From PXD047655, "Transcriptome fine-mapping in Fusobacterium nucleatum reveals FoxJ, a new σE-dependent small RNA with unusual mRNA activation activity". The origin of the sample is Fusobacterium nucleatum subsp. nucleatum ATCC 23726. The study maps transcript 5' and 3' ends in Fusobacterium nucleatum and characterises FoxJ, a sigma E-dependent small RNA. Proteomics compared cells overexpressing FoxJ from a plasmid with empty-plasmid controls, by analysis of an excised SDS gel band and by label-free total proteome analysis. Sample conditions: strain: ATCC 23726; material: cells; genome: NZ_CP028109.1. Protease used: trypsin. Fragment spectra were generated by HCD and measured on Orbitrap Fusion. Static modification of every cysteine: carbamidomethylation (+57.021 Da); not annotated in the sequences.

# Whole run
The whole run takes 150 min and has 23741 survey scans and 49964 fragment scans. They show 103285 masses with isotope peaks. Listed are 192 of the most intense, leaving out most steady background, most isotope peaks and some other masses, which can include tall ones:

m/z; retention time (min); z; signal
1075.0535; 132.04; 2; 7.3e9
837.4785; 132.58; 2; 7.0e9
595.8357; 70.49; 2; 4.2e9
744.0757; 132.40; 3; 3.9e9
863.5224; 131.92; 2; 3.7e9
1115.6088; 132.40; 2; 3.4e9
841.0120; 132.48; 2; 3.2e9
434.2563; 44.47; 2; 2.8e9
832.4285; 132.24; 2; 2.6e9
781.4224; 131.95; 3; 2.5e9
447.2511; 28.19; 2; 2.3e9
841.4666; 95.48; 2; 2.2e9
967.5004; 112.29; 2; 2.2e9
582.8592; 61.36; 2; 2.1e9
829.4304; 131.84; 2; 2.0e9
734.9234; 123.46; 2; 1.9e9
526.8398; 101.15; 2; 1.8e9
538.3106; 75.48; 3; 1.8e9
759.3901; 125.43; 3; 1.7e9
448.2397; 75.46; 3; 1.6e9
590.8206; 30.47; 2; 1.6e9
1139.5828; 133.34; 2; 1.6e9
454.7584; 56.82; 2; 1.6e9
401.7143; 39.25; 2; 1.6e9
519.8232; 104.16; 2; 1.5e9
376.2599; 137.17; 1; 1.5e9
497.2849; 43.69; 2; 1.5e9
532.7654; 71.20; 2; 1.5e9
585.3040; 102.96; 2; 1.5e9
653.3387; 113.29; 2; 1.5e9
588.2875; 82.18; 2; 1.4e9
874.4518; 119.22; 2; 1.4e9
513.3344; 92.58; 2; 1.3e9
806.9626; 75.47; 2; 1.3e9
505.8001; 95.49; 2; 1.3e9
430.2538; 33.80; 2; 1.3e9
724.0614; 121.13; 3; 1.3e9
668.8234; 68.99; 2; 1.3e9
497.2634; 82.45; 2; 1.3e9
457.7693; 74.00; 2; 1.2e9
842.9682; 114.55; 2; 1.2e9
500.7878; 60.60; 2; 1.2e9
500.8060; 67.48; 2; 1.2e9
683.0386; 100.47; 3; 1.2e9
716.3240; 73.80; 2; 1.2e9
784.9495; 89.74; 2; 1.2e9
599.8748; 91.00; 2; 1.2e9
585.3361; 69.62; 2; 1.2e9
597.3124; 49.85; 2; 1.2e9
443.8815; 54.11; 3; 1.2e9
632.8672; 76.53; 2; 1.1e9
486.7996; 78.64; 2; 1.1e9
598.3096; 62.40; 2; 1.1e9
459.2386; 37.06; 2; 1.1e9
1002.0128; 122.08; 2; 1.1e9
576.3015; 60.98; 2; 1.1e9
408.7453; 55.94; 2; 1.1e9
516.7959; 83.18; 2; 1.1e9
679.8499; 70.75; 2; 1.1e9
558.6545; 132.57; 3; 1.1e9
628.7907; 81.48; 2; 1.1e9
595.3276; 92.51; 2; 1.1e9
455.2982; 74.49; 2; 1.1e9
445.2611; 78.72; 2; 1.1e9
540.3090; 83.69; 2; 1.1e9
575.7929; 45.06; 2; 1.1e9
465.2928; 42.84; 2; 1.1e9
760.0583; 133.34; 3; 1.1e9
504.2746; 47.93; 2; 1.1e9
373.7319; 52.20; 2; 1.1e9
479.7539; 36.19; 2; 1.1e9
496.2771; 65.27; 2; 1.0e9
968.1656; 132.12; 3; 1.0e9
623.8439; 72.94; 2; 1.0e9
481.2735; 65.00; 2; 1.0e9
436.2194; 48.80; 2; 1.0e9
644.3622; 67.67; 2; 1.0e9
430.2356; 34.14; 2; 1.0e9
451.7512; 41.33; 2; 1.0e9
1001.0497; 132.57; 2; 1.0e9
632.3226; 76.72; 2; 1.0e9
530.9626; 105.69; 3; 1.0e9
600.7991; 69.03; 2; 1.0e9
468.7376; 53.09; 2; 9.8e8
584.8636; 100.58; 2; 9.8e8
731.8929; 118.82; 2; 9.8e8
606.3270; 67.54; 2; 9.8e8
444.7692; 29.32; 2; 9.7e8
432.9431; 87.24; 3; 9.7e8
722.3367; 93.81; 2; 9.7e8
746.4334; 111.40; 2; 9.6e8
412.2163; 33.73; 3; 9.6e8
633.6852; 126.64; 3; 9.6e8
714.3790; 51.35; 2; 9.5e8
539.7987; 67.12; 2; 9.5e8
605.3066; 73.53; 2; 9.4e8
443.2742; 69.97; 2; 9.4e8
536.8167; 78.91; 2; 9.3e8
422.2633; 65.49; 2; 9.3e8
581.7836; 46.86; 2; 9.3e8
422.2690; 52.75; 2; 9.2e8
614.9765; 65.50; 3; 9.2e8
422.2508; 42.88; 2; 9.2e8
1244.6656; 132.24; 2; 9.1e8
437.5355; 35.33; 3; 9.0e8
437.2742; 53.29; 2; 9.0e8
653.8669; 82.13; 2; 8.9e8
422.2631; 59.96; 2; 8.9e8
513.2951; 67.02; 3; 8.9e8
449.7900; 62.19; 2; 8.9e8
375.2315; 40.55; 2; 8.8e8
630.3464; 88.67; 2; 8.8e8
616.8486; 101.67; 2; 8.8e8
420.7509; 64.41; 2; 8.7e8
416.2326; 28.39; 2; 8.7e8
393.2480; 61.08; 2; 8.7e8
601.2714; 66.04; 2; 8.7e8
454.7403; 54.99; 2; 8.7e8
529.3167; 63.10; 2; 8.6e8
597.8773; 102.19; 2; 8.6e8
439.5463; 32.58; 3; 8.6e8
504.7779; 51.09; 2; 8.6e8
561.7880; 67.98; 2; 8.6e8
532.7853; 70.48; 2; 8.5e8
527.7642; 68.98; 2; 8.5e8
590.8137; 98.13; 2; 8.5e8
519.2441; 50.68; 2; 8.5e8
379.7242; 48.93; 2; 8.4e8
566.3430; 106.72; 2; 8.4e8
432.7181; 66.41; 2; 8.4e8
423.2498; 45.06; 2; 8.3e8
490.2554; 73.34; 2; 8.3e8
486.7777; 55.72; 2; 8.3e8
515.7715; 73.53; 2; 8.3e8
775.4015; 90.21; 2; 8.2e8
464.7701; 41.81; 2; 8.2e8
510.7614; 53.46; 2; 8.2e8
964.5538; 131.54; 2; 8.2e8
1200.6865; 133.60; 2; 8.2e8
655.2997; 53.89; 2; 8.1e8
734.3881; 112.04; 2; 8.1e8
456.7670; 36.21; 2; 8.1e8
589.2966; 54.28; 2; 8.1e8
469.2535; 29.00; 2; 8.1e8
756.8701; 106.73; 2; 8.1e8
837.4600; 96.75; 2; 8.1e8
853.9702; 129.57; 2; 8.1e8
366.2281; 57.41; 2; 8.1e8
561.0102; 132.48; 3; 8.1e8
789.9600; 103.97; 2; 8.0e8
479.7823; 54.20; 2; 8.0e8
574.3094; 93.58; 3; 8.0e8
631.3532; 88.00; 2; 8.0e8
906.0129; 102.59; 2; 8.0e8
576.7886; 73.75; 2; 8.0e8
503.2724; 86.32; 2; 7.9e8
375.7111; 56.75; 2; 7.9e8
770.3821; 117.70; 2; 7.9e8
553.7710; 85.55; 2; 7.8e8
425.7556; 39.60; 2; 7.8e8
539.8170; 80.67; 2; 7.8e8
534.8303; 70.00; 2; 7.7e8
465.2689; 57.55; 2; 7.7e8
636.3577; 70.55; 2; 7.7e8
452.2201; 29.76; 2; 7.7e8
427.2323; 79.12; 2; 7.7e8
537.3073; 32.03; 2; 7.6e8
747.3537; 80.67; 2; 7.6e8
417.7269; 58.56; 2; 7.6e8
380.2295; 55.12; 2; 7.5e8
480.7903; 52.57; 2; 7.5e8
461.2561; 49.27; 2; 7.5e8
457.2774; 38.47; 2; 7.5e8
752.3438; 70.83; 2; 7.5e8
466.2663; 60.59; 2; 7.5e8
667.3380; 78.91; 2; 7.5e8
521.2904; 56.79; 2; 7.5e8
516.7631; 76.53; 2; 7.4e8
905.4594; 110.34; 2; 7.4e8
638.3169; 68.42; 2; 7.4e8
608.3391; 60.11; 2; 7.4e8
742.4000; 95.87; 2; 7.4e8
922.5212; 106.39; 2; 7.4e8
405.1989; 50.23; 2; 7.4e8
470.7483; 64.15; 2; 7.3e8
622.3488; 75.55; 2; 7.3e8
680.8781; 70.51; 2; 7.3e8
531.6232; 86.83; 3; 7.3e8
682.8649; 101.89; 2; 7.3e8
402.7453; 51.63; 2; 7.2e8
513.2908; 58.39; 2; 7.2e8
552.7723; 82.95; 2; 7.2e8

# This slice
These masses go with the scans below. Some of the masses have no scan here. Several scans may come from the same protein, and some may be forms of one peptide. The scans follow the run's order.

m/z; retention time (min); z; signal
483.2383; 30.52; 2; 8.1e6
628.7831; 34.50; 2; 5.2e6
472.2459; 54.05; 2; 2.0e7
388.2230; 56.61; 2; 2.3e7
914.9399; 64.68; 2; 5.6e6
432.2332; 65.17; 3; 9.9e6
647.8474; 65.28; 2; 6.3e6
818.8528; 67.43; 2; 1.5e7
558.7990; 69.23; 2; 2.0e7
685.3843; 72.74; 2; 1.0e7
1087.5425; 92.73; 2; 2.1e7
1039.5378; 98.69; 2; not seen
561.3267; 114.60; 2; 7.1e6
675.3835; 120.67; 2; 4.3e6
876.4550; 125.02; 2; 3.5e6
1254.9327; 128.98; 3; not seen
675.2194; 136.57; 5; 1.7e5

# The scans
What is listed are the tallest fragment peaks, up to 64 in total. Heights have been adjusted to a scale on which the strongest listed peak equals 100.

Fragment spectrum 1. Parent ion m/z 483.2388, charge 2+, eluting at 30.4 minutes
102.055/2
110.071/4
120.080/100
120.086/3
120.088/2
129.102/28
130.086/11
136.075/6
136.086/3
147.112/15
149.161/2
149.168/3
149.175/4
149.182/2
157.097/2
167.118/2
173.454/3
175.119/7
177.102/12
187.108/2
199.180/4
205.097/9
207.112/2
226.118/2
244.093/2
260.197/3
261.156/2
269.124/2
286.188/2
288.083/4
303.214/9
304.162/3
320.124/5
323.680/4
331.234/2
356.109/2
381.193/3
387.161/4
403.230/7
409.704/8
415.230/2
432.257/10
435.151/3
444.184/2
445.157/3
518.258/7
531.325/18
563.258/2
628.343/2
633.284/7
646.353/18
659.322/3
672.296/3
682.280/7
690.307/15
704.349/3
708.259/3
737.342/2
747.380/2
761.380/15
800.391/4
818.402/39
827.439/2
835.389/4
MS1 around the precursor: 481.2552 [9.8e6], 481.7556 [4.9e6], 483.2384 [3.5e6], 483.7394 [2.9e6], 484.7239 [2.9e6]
Peak labels:
* 147.112 = y1 +K
* 303.214 = y2 +R
* 432.257 = y3 +E
* 531.325 = y4 +V
* 646.353 = y5 +D
* 323.680 = y5++
* 761.380 = y6 +D
* 381.193 = y6++
* 818.402 = y7 +G
* 409.704 = y7++
* 205.097 = b2 +FG
* 320.124 = b3 +D
* 435.151 = b4 +D
* 129.102 = y1-H2O
* 130.086 = y1-NH3
* 286.188 = y2-NH3
* 415.230 = y3-NH3
* 628.343 = y5-H2O
* 800.391 = y7-H2O
* 177.102 = a2
* 288.083 = GDD internal
* 102.055 = immonium E
* 120.080 = immonium F
Proposed sequence: FGDDVERK
Probability: 99%

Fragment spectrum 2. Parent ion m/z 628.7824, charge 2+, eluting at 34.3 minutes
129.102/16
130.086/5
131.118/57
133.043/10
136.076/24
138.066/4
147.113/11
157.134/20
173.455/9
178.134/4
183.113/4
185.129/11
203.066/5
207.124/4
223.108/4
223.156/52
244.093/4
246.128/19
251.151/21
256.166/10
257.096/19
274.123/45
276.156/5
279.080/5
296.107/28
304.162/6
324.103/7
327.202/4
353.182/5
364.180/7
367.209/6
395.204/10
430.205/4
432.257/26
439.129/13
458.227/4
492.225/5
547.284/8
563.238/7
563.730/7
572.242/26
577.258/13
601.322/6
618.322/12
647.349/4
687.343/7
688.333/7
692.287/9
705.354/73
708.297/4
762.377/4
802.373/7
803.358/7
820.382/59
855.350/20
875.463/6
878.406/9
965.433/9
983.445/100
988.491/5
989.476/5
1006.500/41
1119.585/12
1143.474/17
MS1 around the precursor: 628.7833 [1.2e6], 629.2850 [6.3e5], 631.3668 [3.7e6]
Peak labels:
* 147.113 = y1 +K
* 276.156 = y2 +E
* 432.257 = y3 +R
* 547.284 = y4 +D
* 618.322 = y5 +A
* 705.354 = y6 +S
* 353.182 = y6++
* 820.382 = y7 +D
* 983.445 = y8 +Y
* 492.225 = y8++
* 1143.474 = y9 +C
* 572.242 = y9++
* 274.123 = b2 +LC
* 129.102 = y1-H2O
* 130.086 = y1-NH3
* 687.343 = y6-H2O
* 688.333 = y6-NH3
* 802.373 = y7-H2O
* 803.358 = y7-NH3
* 965.433 = y8-H2O
* 563.238 = y9-H2O++
* 563.730 = y9-NH3++
* 246.128 = a2
* 203.066 = DS internal
* 296.107 = CY-CO internal
* 324.103 = CY internal
* 430.205 = SADR internal
* 439.129 = CYD internal
* 133.043 = immonium C(cam)
* 136.076 = immonium Y
Proposed sequence: LCYDSADREK
Probability: 99%

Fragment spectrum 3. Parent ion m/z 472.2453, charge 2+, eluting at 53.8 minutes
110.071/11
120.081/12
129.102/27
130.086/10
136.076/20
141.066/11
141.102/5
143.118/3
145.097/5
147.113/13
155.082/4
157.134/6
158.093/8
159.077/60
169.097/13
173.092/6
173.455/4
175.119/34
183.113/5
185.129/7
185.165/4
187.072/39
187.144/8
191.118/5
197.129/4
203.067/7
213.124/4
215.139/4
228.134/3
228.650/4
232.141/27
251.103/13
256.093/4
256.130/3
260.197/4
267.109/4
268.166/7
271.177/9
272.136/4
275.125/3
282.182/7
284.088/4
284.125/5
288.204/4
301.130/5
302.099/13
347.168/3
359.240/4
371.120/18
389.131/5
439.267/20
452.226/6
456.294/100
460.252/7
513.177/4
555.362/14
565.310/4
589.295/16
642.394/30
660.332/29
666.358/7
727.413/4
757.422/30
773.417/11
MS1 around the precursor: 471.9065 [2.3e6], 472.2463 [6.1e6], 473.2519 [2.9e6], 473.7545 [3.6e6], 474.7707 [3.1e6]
Peak labels:
* 175.119 = y1 +R
* 288.204 = y2 +L
* 359.240 = y3 +A
* 456.294 = y4 +P
* 228.650 = y4++
* 555.362 = y5 +V
* 642.394 = y6 +S
* 757.422 = y7 +D
* 187.072 = b2 +DA
* 302.099 = b3 +D
* 389.131 = b4 +S
* 158.093 = y1-NH3
* 271.177 = y2-NH3
* 439.267 = y4-NH3
* 284.088 = b3-H2O
* 371.120 = b4-H2O
* 159.077 = a2
* 141.102 = PA-CO internal
* 157.134 = AL-CO internal
* 169.097 = PA internal
* 185.129 = AL internal
* 197.129 = VP internal
* 203.067 = DS internal
* 268.166 = VPA internal
* 282.182 = PAL internal
Proposed sequence: DADSVPALR
Probability: 99%

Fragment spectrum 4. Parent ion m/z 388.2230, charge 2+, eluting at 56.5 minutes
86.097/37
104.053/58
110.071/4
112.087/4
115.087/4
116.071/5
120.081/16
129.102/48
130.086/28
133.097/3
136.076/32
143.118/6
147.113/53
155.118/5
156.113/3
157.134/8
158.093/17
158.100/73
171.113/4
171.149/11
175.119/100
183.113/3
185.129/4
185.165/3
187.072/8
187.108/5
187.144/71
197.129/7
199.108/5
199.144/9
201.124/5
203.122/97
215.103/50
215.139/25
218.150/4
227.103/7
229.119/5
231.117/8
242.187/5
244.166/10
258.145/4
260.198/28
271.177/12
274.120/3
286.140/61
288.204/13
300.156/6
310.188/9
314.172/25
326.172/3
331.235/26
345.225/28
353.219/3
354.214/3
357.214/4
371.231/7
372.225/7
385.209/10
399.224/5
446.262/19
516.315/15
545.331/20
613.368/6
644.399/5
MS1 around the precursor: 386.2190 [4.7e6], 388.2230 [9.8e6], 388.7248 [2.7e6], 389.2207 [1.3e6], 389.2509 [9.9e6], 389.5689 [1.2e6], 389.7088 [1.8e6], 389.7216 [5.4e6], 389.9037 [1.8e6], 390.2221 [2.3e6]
Peak labels:
* 147.113 = y1 +K
* 260.198 = y2 +L
* 331.235 = y3 +A
* 446.262 = y4 +D
* 545.331 = y5 +V
* 644.399 = y6 +V
* 231.117 = b2 +MV
* 129.102 = y1-H2O
* 130.086 = y1-NH3
* 242.187 = y2-H2O
* 203.122 = a2
* 286.140 = VDA internal
* 300.156 = DAL internal
* 314.172 = VVD internal
* 385.209 = VVDA internal
* 399.224 = VDAL internal
* 86.097 = immonium L/I
* 104.053 = immonium M
Proposed sequence: MVVDALK
Probability: 99%

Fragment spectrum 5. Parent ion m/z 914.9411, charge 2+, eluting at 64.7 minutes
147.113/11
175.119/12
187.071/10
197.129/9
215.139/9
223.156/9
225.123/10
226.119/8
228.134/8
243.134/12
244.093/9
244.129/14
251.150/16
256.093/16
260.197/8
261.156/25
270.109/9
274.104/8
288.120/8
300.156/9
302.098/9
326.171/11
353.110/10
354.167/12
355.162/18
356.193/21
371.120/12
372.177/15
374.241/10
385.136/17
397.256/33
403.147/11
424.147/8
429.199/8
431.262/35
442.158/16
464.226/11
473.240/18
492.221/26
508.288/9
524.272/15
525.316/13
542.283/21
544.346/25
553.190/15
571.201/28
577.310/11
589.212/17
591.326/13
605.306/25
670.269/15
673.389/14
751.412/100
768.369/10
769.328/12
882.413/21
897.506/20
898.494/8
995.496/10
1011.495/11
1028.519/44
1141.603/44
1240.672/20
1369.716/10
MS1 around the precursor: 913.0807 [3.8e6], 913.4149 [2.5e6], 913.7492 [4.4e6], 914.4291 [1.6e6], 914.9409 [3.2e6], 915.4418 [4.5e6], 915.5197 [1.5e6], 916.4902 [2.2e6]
Peak labels:
* 147.113 = y1 +K
* 260.197 = y2 +I
* 397.256 = y3 +H
* 525.316 = y4 +Q
* 751.412 = y6 +PE
* 1028.519 = y8 +NY
* 1141.603 = y9 +I
* 1240.672 = y10 +V
* 1369.716 = y11 +E
* 187.071 = b2 +AD
* 302.098 = b3 +D
* 589.212 = b6 +GTE
* 508.288 = y4-NH3
* 1011.495 = y8-NH3
* 442.158 = b5-H2O
* 571.201 = b6-H2O
* 670.269 = b7-H2O
* 274.104 = a3
* 270.109 = GTE-H2O internal
* 288.120 = GTE internal
* 355.162 = PEQ internal
* 403.147 = DGTE internal
* 492.221 = PEQH internal
* 605.306 = PEQHI internal
Proposed sequence: ADDGTEVINYPEQHIK
Probability: 98%

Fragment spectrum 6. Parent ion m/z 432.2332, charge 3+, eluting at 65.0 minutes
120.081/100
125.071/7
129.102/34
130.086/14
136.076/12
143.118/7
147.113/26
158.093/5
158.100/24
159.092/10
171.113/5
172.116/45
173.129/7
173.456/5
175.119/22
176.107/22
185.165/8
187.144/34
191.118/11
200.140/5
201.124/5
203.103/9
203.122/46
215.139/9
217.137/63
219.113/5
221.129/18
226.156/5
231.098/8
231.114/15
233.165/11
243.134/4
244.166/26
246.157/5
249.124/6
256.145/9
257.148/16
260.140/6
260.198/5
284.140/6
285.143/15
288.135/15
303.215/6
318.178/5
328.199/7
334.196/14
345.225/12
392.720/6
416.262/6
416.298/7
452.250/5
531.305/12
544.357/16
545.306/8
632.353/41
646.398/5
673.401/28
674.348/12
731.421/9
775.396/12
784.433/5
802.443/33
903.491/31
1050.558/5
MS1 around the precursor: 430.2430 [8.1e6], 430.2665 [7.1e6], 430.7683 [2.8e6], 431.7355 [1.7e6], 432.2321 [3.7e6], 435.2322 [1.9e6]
Peak labels:
* 147.113 = y1 +K
* 303.215 = y2 +R
* 416.298 = y3 +L
* 544.357 = y4 +Q
* 673.401 = y5 +E
* 802.443 = y6 +E
* 903.491 = y7 +T
* 452.250 = y7++
* 1050.558 = y8 +F
* 129.102 = y1-H2O
* 130.086 = y1-NH3
* 200.140 = y3-NH3++
* 328.199 = y5-H2O++
* 784.433 = y6-H2O
* 392.720 = y6-H2O++
* 217.137 = a2
* 120.081 = immonium F
Proposed sequence: MIFTEEQLRK
Probability: 99%
Apparently also in the isolation window: MVTWVAR, 2+, precursor 431.73. Ions: y1 175.119, y2 246.157, y3 345.225, y4 531.305, y5 632.353, y6 731.421

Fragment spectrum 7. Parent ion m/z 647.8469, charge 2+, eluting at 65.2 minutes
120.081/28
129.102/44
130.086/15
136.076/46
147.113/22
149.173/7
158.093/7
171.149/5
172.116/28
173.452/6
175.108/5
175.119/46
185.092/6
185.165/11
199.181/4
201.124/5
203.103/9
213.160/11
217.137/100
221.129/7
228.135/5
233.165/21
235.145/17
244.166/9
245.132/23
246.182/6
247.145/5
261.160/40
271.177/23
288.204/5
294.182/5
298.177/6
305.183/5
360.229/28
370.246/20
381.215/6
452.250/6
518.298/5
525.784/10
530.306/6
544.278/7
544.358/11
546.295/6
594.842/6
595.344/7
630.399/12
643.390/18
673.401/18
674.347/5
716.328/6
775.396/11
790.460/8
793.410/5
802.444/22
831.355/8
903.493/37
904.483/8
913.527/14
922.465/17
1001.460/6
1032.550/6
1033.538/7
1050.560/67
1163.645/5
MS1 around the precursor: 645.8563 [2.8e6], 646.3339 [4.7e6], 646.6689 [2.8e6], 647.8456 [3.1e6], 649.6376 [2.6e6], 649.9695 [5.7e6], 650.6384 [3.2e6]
Same neutral mass as scan 6, in a different charge state and at about the same time. Recurring here: scan 6's y1, y4, y5, y6, y7, y7++ and y8.
Peak labels:
* 147.113 = y1 +K
* 544.358 = y4 +QLR
* 673.401 = y5 +E
* 802.444 = y6 +E
* 903.493 = y7 +T
* 452.250 = y7++
* 1050.560 = y8 +F
* 525.784 = y8++
* 1163.645 = y9 +I
* 245.132 = b2 +MI
* 129.102 = y1-H2O
* 130.086 = y1-NH3
* 1032.550 = y8-H2O
* 1033.538 = y8-NH3
* 217.137 = a2
* 120.081 = immonium F
Proposed sequence: MIFTEEQLRK
Probability: 99%

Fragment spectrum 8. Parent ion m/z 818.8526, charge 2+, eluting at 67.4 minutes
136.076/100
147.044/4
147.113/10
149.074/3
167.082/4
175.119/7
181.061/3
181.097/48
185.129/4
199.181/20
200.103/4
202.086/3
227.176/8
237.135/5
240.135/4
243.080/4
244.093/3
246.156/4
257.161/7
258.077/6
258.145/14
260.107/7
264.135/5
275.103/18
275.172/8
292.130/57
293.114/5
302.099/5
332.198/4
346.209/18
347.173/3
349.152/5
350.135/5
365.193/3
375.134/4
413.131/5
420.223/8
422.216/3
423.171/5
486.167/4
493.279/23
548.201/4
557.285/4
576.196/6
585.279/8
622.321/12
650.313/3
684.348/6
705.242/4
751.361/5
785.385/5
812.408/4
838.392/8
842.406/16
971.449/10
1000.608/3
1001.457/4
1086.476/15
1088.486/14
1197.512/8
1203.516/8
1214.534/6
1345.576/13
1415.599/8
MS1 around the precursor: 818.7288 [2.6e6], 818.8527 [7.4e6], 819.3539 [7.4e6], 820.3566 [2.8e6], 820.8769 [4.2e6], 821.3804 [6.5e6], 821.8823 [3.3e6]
Peak labels:
* 147.113 = y1 +K
* 275.172 = y2 +Q
* 346.209 = y3 +A
* 493.279 = y4 +F
* 622.321 = y5 +E
* 785.385 = y6 +Y
* 842.406 = y7 +G
* 971.449 = y8 +E
* 1086.476 = y9 +D
* 1214.534 = y10 +Q
* 1345.576 = y11 +M
* 292.130 = b2 +YQ
* 423.171 = b3 +M
* 257.161 = y2-H2O
* 258.145 = y2-NH3
* 1197.512 = y10-NH3
* 275.103 = b2-NH3
* 264.135 = a2
* 200.103 = AQ internal
* 244.093 = QD internal
* 260.107 = QM internal
* 293.114 = YE internal
* 302.099 = DEG internal
* 347.173 = FAQ internal
* 350.135 = EGY internal
* 375.134 = MQD internal
* 136.076 = immonium Y
Proposed sequence: YQMQDEGYEFAQK
Probability: 99%

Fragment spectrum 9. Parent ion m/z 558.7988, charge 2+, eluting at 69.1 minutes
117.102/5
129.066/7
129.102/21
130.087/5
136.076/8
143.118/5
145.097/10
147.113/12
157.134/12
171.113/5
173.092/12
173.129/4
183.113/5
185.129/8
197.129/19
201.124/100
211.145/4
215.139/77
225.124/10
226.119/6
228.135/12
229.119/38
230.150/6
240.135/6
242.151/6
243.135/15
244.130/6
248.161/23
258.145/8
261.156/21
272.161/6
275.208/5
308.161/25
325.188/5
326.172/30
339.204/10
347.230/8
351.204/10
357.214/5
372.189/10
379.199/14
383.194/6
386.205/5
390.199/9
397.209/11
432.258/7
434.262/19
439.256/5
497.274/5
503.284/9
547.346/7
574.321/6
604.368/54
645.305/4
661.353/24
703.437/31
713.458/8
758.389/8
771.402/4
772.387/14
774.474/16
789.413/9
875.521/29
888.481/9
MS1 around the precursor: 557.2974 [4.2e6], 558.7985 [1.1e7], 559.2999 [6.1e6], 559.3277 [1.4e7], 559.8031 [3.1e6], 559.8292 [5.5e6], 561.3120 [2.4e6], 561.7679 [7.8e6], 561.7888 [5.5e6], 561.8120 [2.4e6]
Peak labels:
* 147.113 = y1 +K
* 261.156 = y2 +N
* 390.199 = y3 +E
* 503.284 = y4 +L
* 574.321 = y5 +A
* 661.353 = y6 +S
* 789.413 = y7 +Q
* 888.481 = y8 +V
* 229.119 = b2 +DI
* 129.102 = y1-H2O
* 130.087 = y1-NH3
* 244.130 = y2-NH3
* 372.189 = y3-H2O
* 771.402 = y7-H2O
* 772.387 = y7-NH3
* 386.205 = y7-H2O++
* 201.124 = a2
* 272.161 = SAL internal
Proposed sequence: DIVQSALENK
Probability: 99%
Apparently also in the isolation window: EITAVGLSVTK, 2+, precursor 559.33. Ions: b2 243.135, y2 248.161, y3 347.230, y4 434.262, y5 547.346, y6 604.368, y7 703.437, y8 774.474, y9 875.521

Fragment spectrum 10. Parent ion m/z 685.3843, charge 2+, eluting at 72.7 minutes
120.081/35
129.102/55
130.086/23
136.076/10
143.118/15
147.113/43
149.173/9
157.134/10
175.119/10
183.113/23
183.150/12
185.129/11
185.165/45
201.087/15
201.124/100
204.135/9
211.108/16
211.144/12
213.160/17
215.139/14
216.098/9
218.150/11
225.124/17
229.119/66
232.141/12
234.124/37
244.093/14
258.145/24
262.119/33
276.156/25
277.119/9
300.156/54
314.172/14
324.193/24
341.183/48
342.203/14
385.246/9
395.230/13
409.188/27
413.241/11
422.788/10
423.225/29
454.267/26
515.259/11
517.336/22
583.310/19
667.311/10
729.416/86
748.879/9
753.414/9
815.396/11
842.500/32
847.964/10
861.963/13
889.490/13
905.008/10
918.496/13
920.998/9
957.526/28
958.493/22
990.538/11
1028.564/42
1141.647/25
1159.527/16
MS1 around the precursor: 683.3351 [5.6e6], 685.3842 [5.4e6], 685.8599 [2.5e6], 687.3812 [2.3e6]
Peak labels:
* 147.113 = y1 +K
* 276.156 = y2 +E
* 517.336 = y4 +KI
* 729.416 = y6 +PD
* 842.500 = y7 +L
* 957.526 = y8 +D
* 1028.564 = y9 +A
* 1141.647 = y10 +L
* 229.119 = b2 +EV
* 342.203 = b3 +L
* 413.241 = b4 +A
* 129.102 = y1-H2O
* 130.086 = y1-NH3
* 258.145 = y2-H2O
* 211.108 = b2-H2O
* 324.193 = b3-H2O
* 395.230 = b4-H2O
* 201.124 = a2
* 385.246 = a4
* 157.134 = LA-CO internal
* 183.150 = LP-CO internal
* 185.129 = LA internal
* 185.165 = VL-CO internal
* 211.144 = LP internal
* 213.160 = VL internal
* 300.156 = LAD internal
* 341.183 = PDK internal
* 454.267 = LPDK internal
* 583.310 = PDKIE internal
Proposed sequence: EVLADLPDKIEK
Probability: 99%

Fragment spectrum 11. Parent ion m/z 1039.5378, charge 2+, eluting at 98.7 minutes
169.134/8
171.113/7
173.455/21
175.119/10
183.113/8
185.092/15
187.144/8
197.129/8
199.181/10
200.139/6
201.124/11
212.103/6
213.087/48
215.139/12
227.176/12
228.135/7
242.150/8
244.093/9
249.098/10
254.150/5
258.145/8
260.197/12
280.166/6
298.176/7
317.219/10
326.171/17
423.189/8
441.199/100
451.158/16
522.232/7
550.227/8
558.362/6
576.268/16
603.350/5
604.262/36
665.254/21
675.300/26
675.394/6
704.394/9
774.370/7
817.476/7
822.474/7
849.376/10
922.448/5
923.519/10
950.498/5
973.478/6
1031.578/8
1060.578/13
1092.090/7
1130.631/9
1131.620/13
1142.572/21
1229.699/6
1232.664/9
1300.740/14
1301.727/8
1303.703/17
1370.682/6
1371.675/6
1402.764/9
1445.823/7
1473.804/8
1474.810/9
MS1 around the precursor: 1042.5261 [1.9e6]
Peak labels:
* 675.394 = y5
* 1130.631 = y9
* 1229.699 = y10 +V
* 1300.740 = y11 +A
* 249.098 = b2 +[-17.0265]-QH
* 451.158 = b4 +SD
* 550.227 = b5 +V
* 665.254 = b6 +D
* 849.376 = b8 +IA
* 522.232 = a5
Proposed sequence: [-17.0265]-QHSDVDIAVVQIDQFRPK
Probability: 90%
Apparently also in the isolation window: LMNEDGSLGETLLTGSALQK, 2+, precursor 1039.03. Ions: y6 603.350, y7 704.394, y8 817.476, y15 1474.810

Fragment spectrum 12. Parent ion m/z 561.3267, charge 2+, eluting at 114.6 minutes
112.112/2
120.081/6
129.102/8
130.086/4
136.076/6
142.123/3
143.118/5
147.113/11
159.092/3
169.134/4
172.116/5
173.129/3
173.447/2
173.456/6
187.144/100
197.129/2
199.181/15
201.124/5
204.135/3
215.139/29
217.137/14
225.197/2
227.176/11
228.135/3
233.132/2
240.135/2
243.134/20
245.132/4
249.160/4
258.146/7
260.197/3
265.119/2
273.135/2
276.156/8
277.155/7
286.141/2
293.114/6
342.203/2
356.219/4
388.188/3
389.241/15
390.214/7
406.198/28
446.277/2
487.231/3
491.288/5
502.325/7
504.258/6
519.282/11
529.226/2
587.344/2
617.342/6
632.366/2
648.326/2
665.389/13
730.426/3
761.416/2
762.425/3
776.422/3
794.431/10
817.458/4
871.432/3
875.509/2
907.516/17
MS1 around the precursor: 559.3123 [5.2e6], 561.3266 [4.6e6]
Peak labels:
* 147.113 = y1 +K
* 276.156 = y2 +E
* 389.241 = y3 +L
* 502.325 = y4 +L
* 665.389 = y5 +Y
* 794.431 = y6 +E
* 907.516 = y7 +L
* 215.139 = b2 +TL
* 129.102 = y1-H2O
* 130.086 = y1-NH3
* 258.146 = y2-H2O
* 776.422 = y6-H2O
* 197.129 = b2-H2O
* 187.144 = a2
* 199.181 = LL-CO internal
* 227.176 = LL internal
* 243.134 = LE internal
* 249.160 = YL-CO internal
* 265.119 = EY-CO internal
* 277.155 = YL internal
* 293.114 = EY internal
* 356.219 = LLE internal
* 388.188 = LEY-H2O internal
* 406.198 = LEY internal
* 519.282 = LLEY internal
* 136.076 = immonium Y
Proposed sequence: TLLEYLLEK
Probability: 99%

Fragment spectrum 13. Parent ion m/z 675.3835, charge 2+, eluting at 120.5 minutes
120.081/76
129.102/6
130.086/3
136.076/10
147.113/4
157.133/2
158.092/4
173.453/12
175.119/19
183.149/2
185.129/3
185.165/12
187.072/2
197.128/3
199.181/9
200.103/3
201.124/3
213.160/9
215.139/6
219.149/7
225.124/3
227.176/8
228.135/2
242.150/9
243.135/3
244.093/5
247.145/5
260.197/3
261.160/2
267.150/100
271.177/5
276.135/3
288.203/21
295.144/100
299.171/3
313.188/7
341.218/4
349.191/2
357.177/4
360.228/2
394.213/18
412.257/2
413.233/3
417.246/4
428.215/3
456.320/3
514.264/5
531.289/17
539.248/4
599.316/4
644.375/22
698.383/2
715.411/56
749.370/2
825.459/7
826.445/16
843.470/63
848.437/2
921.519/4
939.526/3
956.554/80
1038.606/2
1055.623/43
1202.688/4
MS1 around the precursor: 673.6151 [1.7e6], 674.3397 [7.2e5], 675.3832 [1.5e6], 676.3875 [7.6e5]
Peak labels:
* 175.119 = y1 +R
* 288.203 = y2 +L
* 417.246 = y3 +E
* 531.289 = y4 +N
* 644.375 = y5 +I
* 715.411 = y6 +A
* 843.470 = y7 +Q
* 956.554 = y8 +L
* 1055.623 = y9 +V
* 1202.688 = y10 +F
* 295.144 = b2 +FF
* 394.213 = b3 +V
* 158.092 = y1-NH3
* 271.177 = y2-NH3
* 514.264 = y4-NH3
* 698.383 = y6-NH3
* 825.459 = y7-H2O
* 826.445 = y7-NH3
* 413.233 = y7-H2O++
* 939.526 = y8-NH3
* 267.150 = a2
* 157.133 = AI-CO internal
* 185.129 = AI internal
* 185.165 = VL-CO internal
* 200.103 = QA internal
* 213.160 = VL internal
* 215.139 = EL-CO internal
* 219.149 = FV-CO internal
* 225.124 = EL-H2O internal
* 228.135 = IN internal
* 242.150 = LQ internal
* 243.135 = EL internal
* 244.093 = NE internal
* 247.145 = FV internal
* 299.171 = AIN internal
* 313.188 = LQA internal
* 341.218 = VLQ internal
* 357.177 = INE internal
* 360.228 = FVL internal
* 412.257 = VLQA internal
* 428.215 = AINE internal
* 120.081 = immonium F
Proposed sequence: FFVLQAINELR
Probability: 99%

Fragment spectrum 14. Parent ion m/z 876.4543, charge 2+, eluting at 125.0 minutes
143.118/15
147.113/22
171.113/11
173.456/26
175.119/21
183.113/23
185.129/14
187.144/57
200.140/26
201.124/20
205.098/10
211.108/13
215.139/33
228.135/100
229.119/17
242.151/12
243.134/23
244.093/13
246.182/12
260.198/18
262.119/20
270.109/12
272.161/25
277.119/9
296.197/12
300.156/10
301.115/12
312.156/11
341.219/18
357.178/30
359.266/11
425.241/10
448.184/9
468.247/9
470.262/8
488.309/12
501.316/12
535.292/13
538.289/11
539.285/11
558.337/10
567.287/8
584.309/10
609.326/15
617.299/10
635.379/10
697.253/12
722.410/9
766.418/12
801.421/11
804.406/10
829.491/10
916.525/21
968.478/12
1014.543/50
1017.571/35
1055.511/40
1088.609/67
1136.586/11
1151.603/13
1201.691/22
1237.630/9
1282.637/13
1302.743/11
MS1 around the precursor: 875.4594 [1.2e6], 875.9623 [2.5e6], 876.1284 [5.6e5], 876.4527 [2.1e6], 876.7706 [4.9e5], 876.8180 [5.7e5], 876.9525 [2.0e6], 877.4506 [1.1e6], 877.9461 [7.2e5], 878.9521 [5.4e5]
Peak labels:
* 147.113 = y1 +K
* 246.182 = y2 +V
* 359.266 = y3 +I
* 488.309 = y4 +E
* 635.379 = y5 +F
* 766.418 = y6 +M
* 968.478 = y8 +SD
* 1055.511 = y9 +S
* 1282.637 = y11 +NL
* 228.135 = b2 +IN
* 341.219 = b3 +L
* 470.262 = b4 +E
* 584.309 = b5 +N
* 211.108 = b2-NH3
* 200.140 = a2
* 357.178 = NLE internal
Proposed sequence: INLENLSSDMFEIVK
Probability: 90%

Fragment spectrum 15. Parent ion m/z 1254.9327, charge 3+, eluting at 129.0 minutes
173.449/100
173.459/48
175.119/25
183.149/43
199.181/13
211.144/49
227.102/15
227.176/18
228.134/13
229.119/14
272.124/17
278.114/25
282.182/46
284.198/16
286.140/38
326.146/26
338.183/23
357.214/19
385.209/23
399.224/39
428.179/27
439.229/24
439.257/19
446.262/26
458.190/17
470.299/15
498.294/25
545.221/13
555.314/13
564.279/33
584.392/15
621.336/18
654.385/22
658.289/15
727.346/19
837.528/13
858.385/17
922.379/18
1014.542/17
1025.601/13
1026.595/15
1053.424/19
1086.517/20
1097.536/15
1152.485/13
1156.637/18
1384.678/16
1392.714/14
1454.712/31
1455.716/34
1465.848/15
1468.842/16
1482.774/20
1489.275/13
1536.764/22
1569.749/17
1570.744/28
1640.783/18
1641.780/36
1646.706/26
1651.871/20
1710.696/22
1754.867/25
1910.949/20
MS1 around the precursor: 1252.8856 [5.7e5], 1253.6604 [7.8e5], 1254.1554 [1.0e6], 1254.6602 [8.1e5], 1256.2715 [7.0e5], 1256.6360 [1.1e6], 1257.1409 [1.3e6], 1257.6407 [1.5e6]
Peak labels: none
Proposed sequence: unidentified

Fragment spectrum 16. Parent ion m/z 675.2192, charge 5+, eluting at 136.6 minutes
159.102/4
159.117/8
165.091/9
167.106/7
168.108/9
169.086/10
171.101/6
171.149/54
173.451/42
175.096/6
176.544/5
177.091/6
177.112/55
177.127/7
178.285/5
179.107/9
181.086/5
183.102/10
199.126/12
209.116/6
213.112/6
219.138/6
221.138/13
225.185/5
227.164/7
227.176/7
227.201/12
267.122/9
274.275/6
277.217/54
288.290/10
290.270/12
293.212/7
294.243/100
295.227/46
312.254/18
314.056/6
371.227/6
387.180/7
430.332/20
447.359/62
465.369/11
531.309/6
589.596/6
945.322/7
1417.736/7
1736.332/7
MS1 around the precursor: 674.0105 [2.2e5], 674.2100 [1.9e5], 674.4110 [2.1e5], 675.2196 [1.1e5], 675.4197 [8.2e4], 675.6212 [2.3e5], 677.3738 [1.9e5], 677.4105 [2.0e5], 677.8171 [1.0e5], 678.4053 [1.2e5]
Peak labels: none
Proposed sequence: no reliable match

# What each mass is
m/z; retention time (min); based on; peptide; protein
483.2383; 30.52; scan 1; FGDDVERK; Uncharacterized protein (D5RFJ9)
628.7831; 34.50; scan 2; LCYDSADREK; Uncharacterized protein (D5RFJ9)
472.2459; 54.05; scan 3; DADSVPALR; Uncharacterized protein (D5RFJ9)
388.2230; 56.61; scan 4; MVVDALK; Uncharacterized protein (D5RFJ9)
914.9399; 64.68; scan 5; ADDGTEVINYPEQHIK; Uncharacterized protein (D5RFJ9)
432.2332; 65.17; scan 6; MIFTEEQLRK; Uncharacterized protein (D5RFJ9)
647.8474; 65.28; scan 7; MIFTEEQLRK; Uncharacterized protein (D5RFJ9)
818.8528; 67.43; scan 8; YQMQDEGYEFAQK; Uncharacterized protein (D5RFJ9)
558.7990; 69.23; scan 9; DIVQSALENK; Uncharacterized protein (D5RFJ9)
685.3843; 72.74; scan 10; EVLADLPDKIEK; SNF2 family N-terminal domain protein (D5RAV9)
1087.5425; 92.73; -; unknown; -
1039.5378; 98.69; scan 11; [-17.0265]-QHSDVDIAVVQIDQFRPK; Uncharacterized protein (D5RFJ9)
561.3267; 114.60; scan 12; TLLEYLLEK; SNF2 family N-terminal domain protein (D5RAV9)
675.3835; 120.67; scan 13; FFVLQAINELR; SNF2 family N-terminal domain protein (D5RAV9)
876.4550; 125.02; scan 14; INLENLSSDMFEIVK; SNF2 family N-terminal domain protein (D5RAV9)
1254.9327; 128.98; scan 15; unknown; -
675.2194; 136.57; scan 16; unknown; -

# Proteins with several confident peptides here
- Scans 1, 2, 3, 4, 5, 6, 7, 8, 9 and 11: 9 peptides of Uncharacterized protein (HMPREF0397_1984, D5RFJ9). These scans cover residues 1-10, 29-35, 83-100, 124-141, 155-163, 186-201, 226-238 and 292-301 of its 318 residues.
- Scans 10, 12, 13 and 14: 4 peptides of SNF2 family N-terminal domain protein (HMPREF0397_0344, D5RAV9). These scans cover residues 70-78, 248-262, 657-668 and 706-716 of its 899 residues.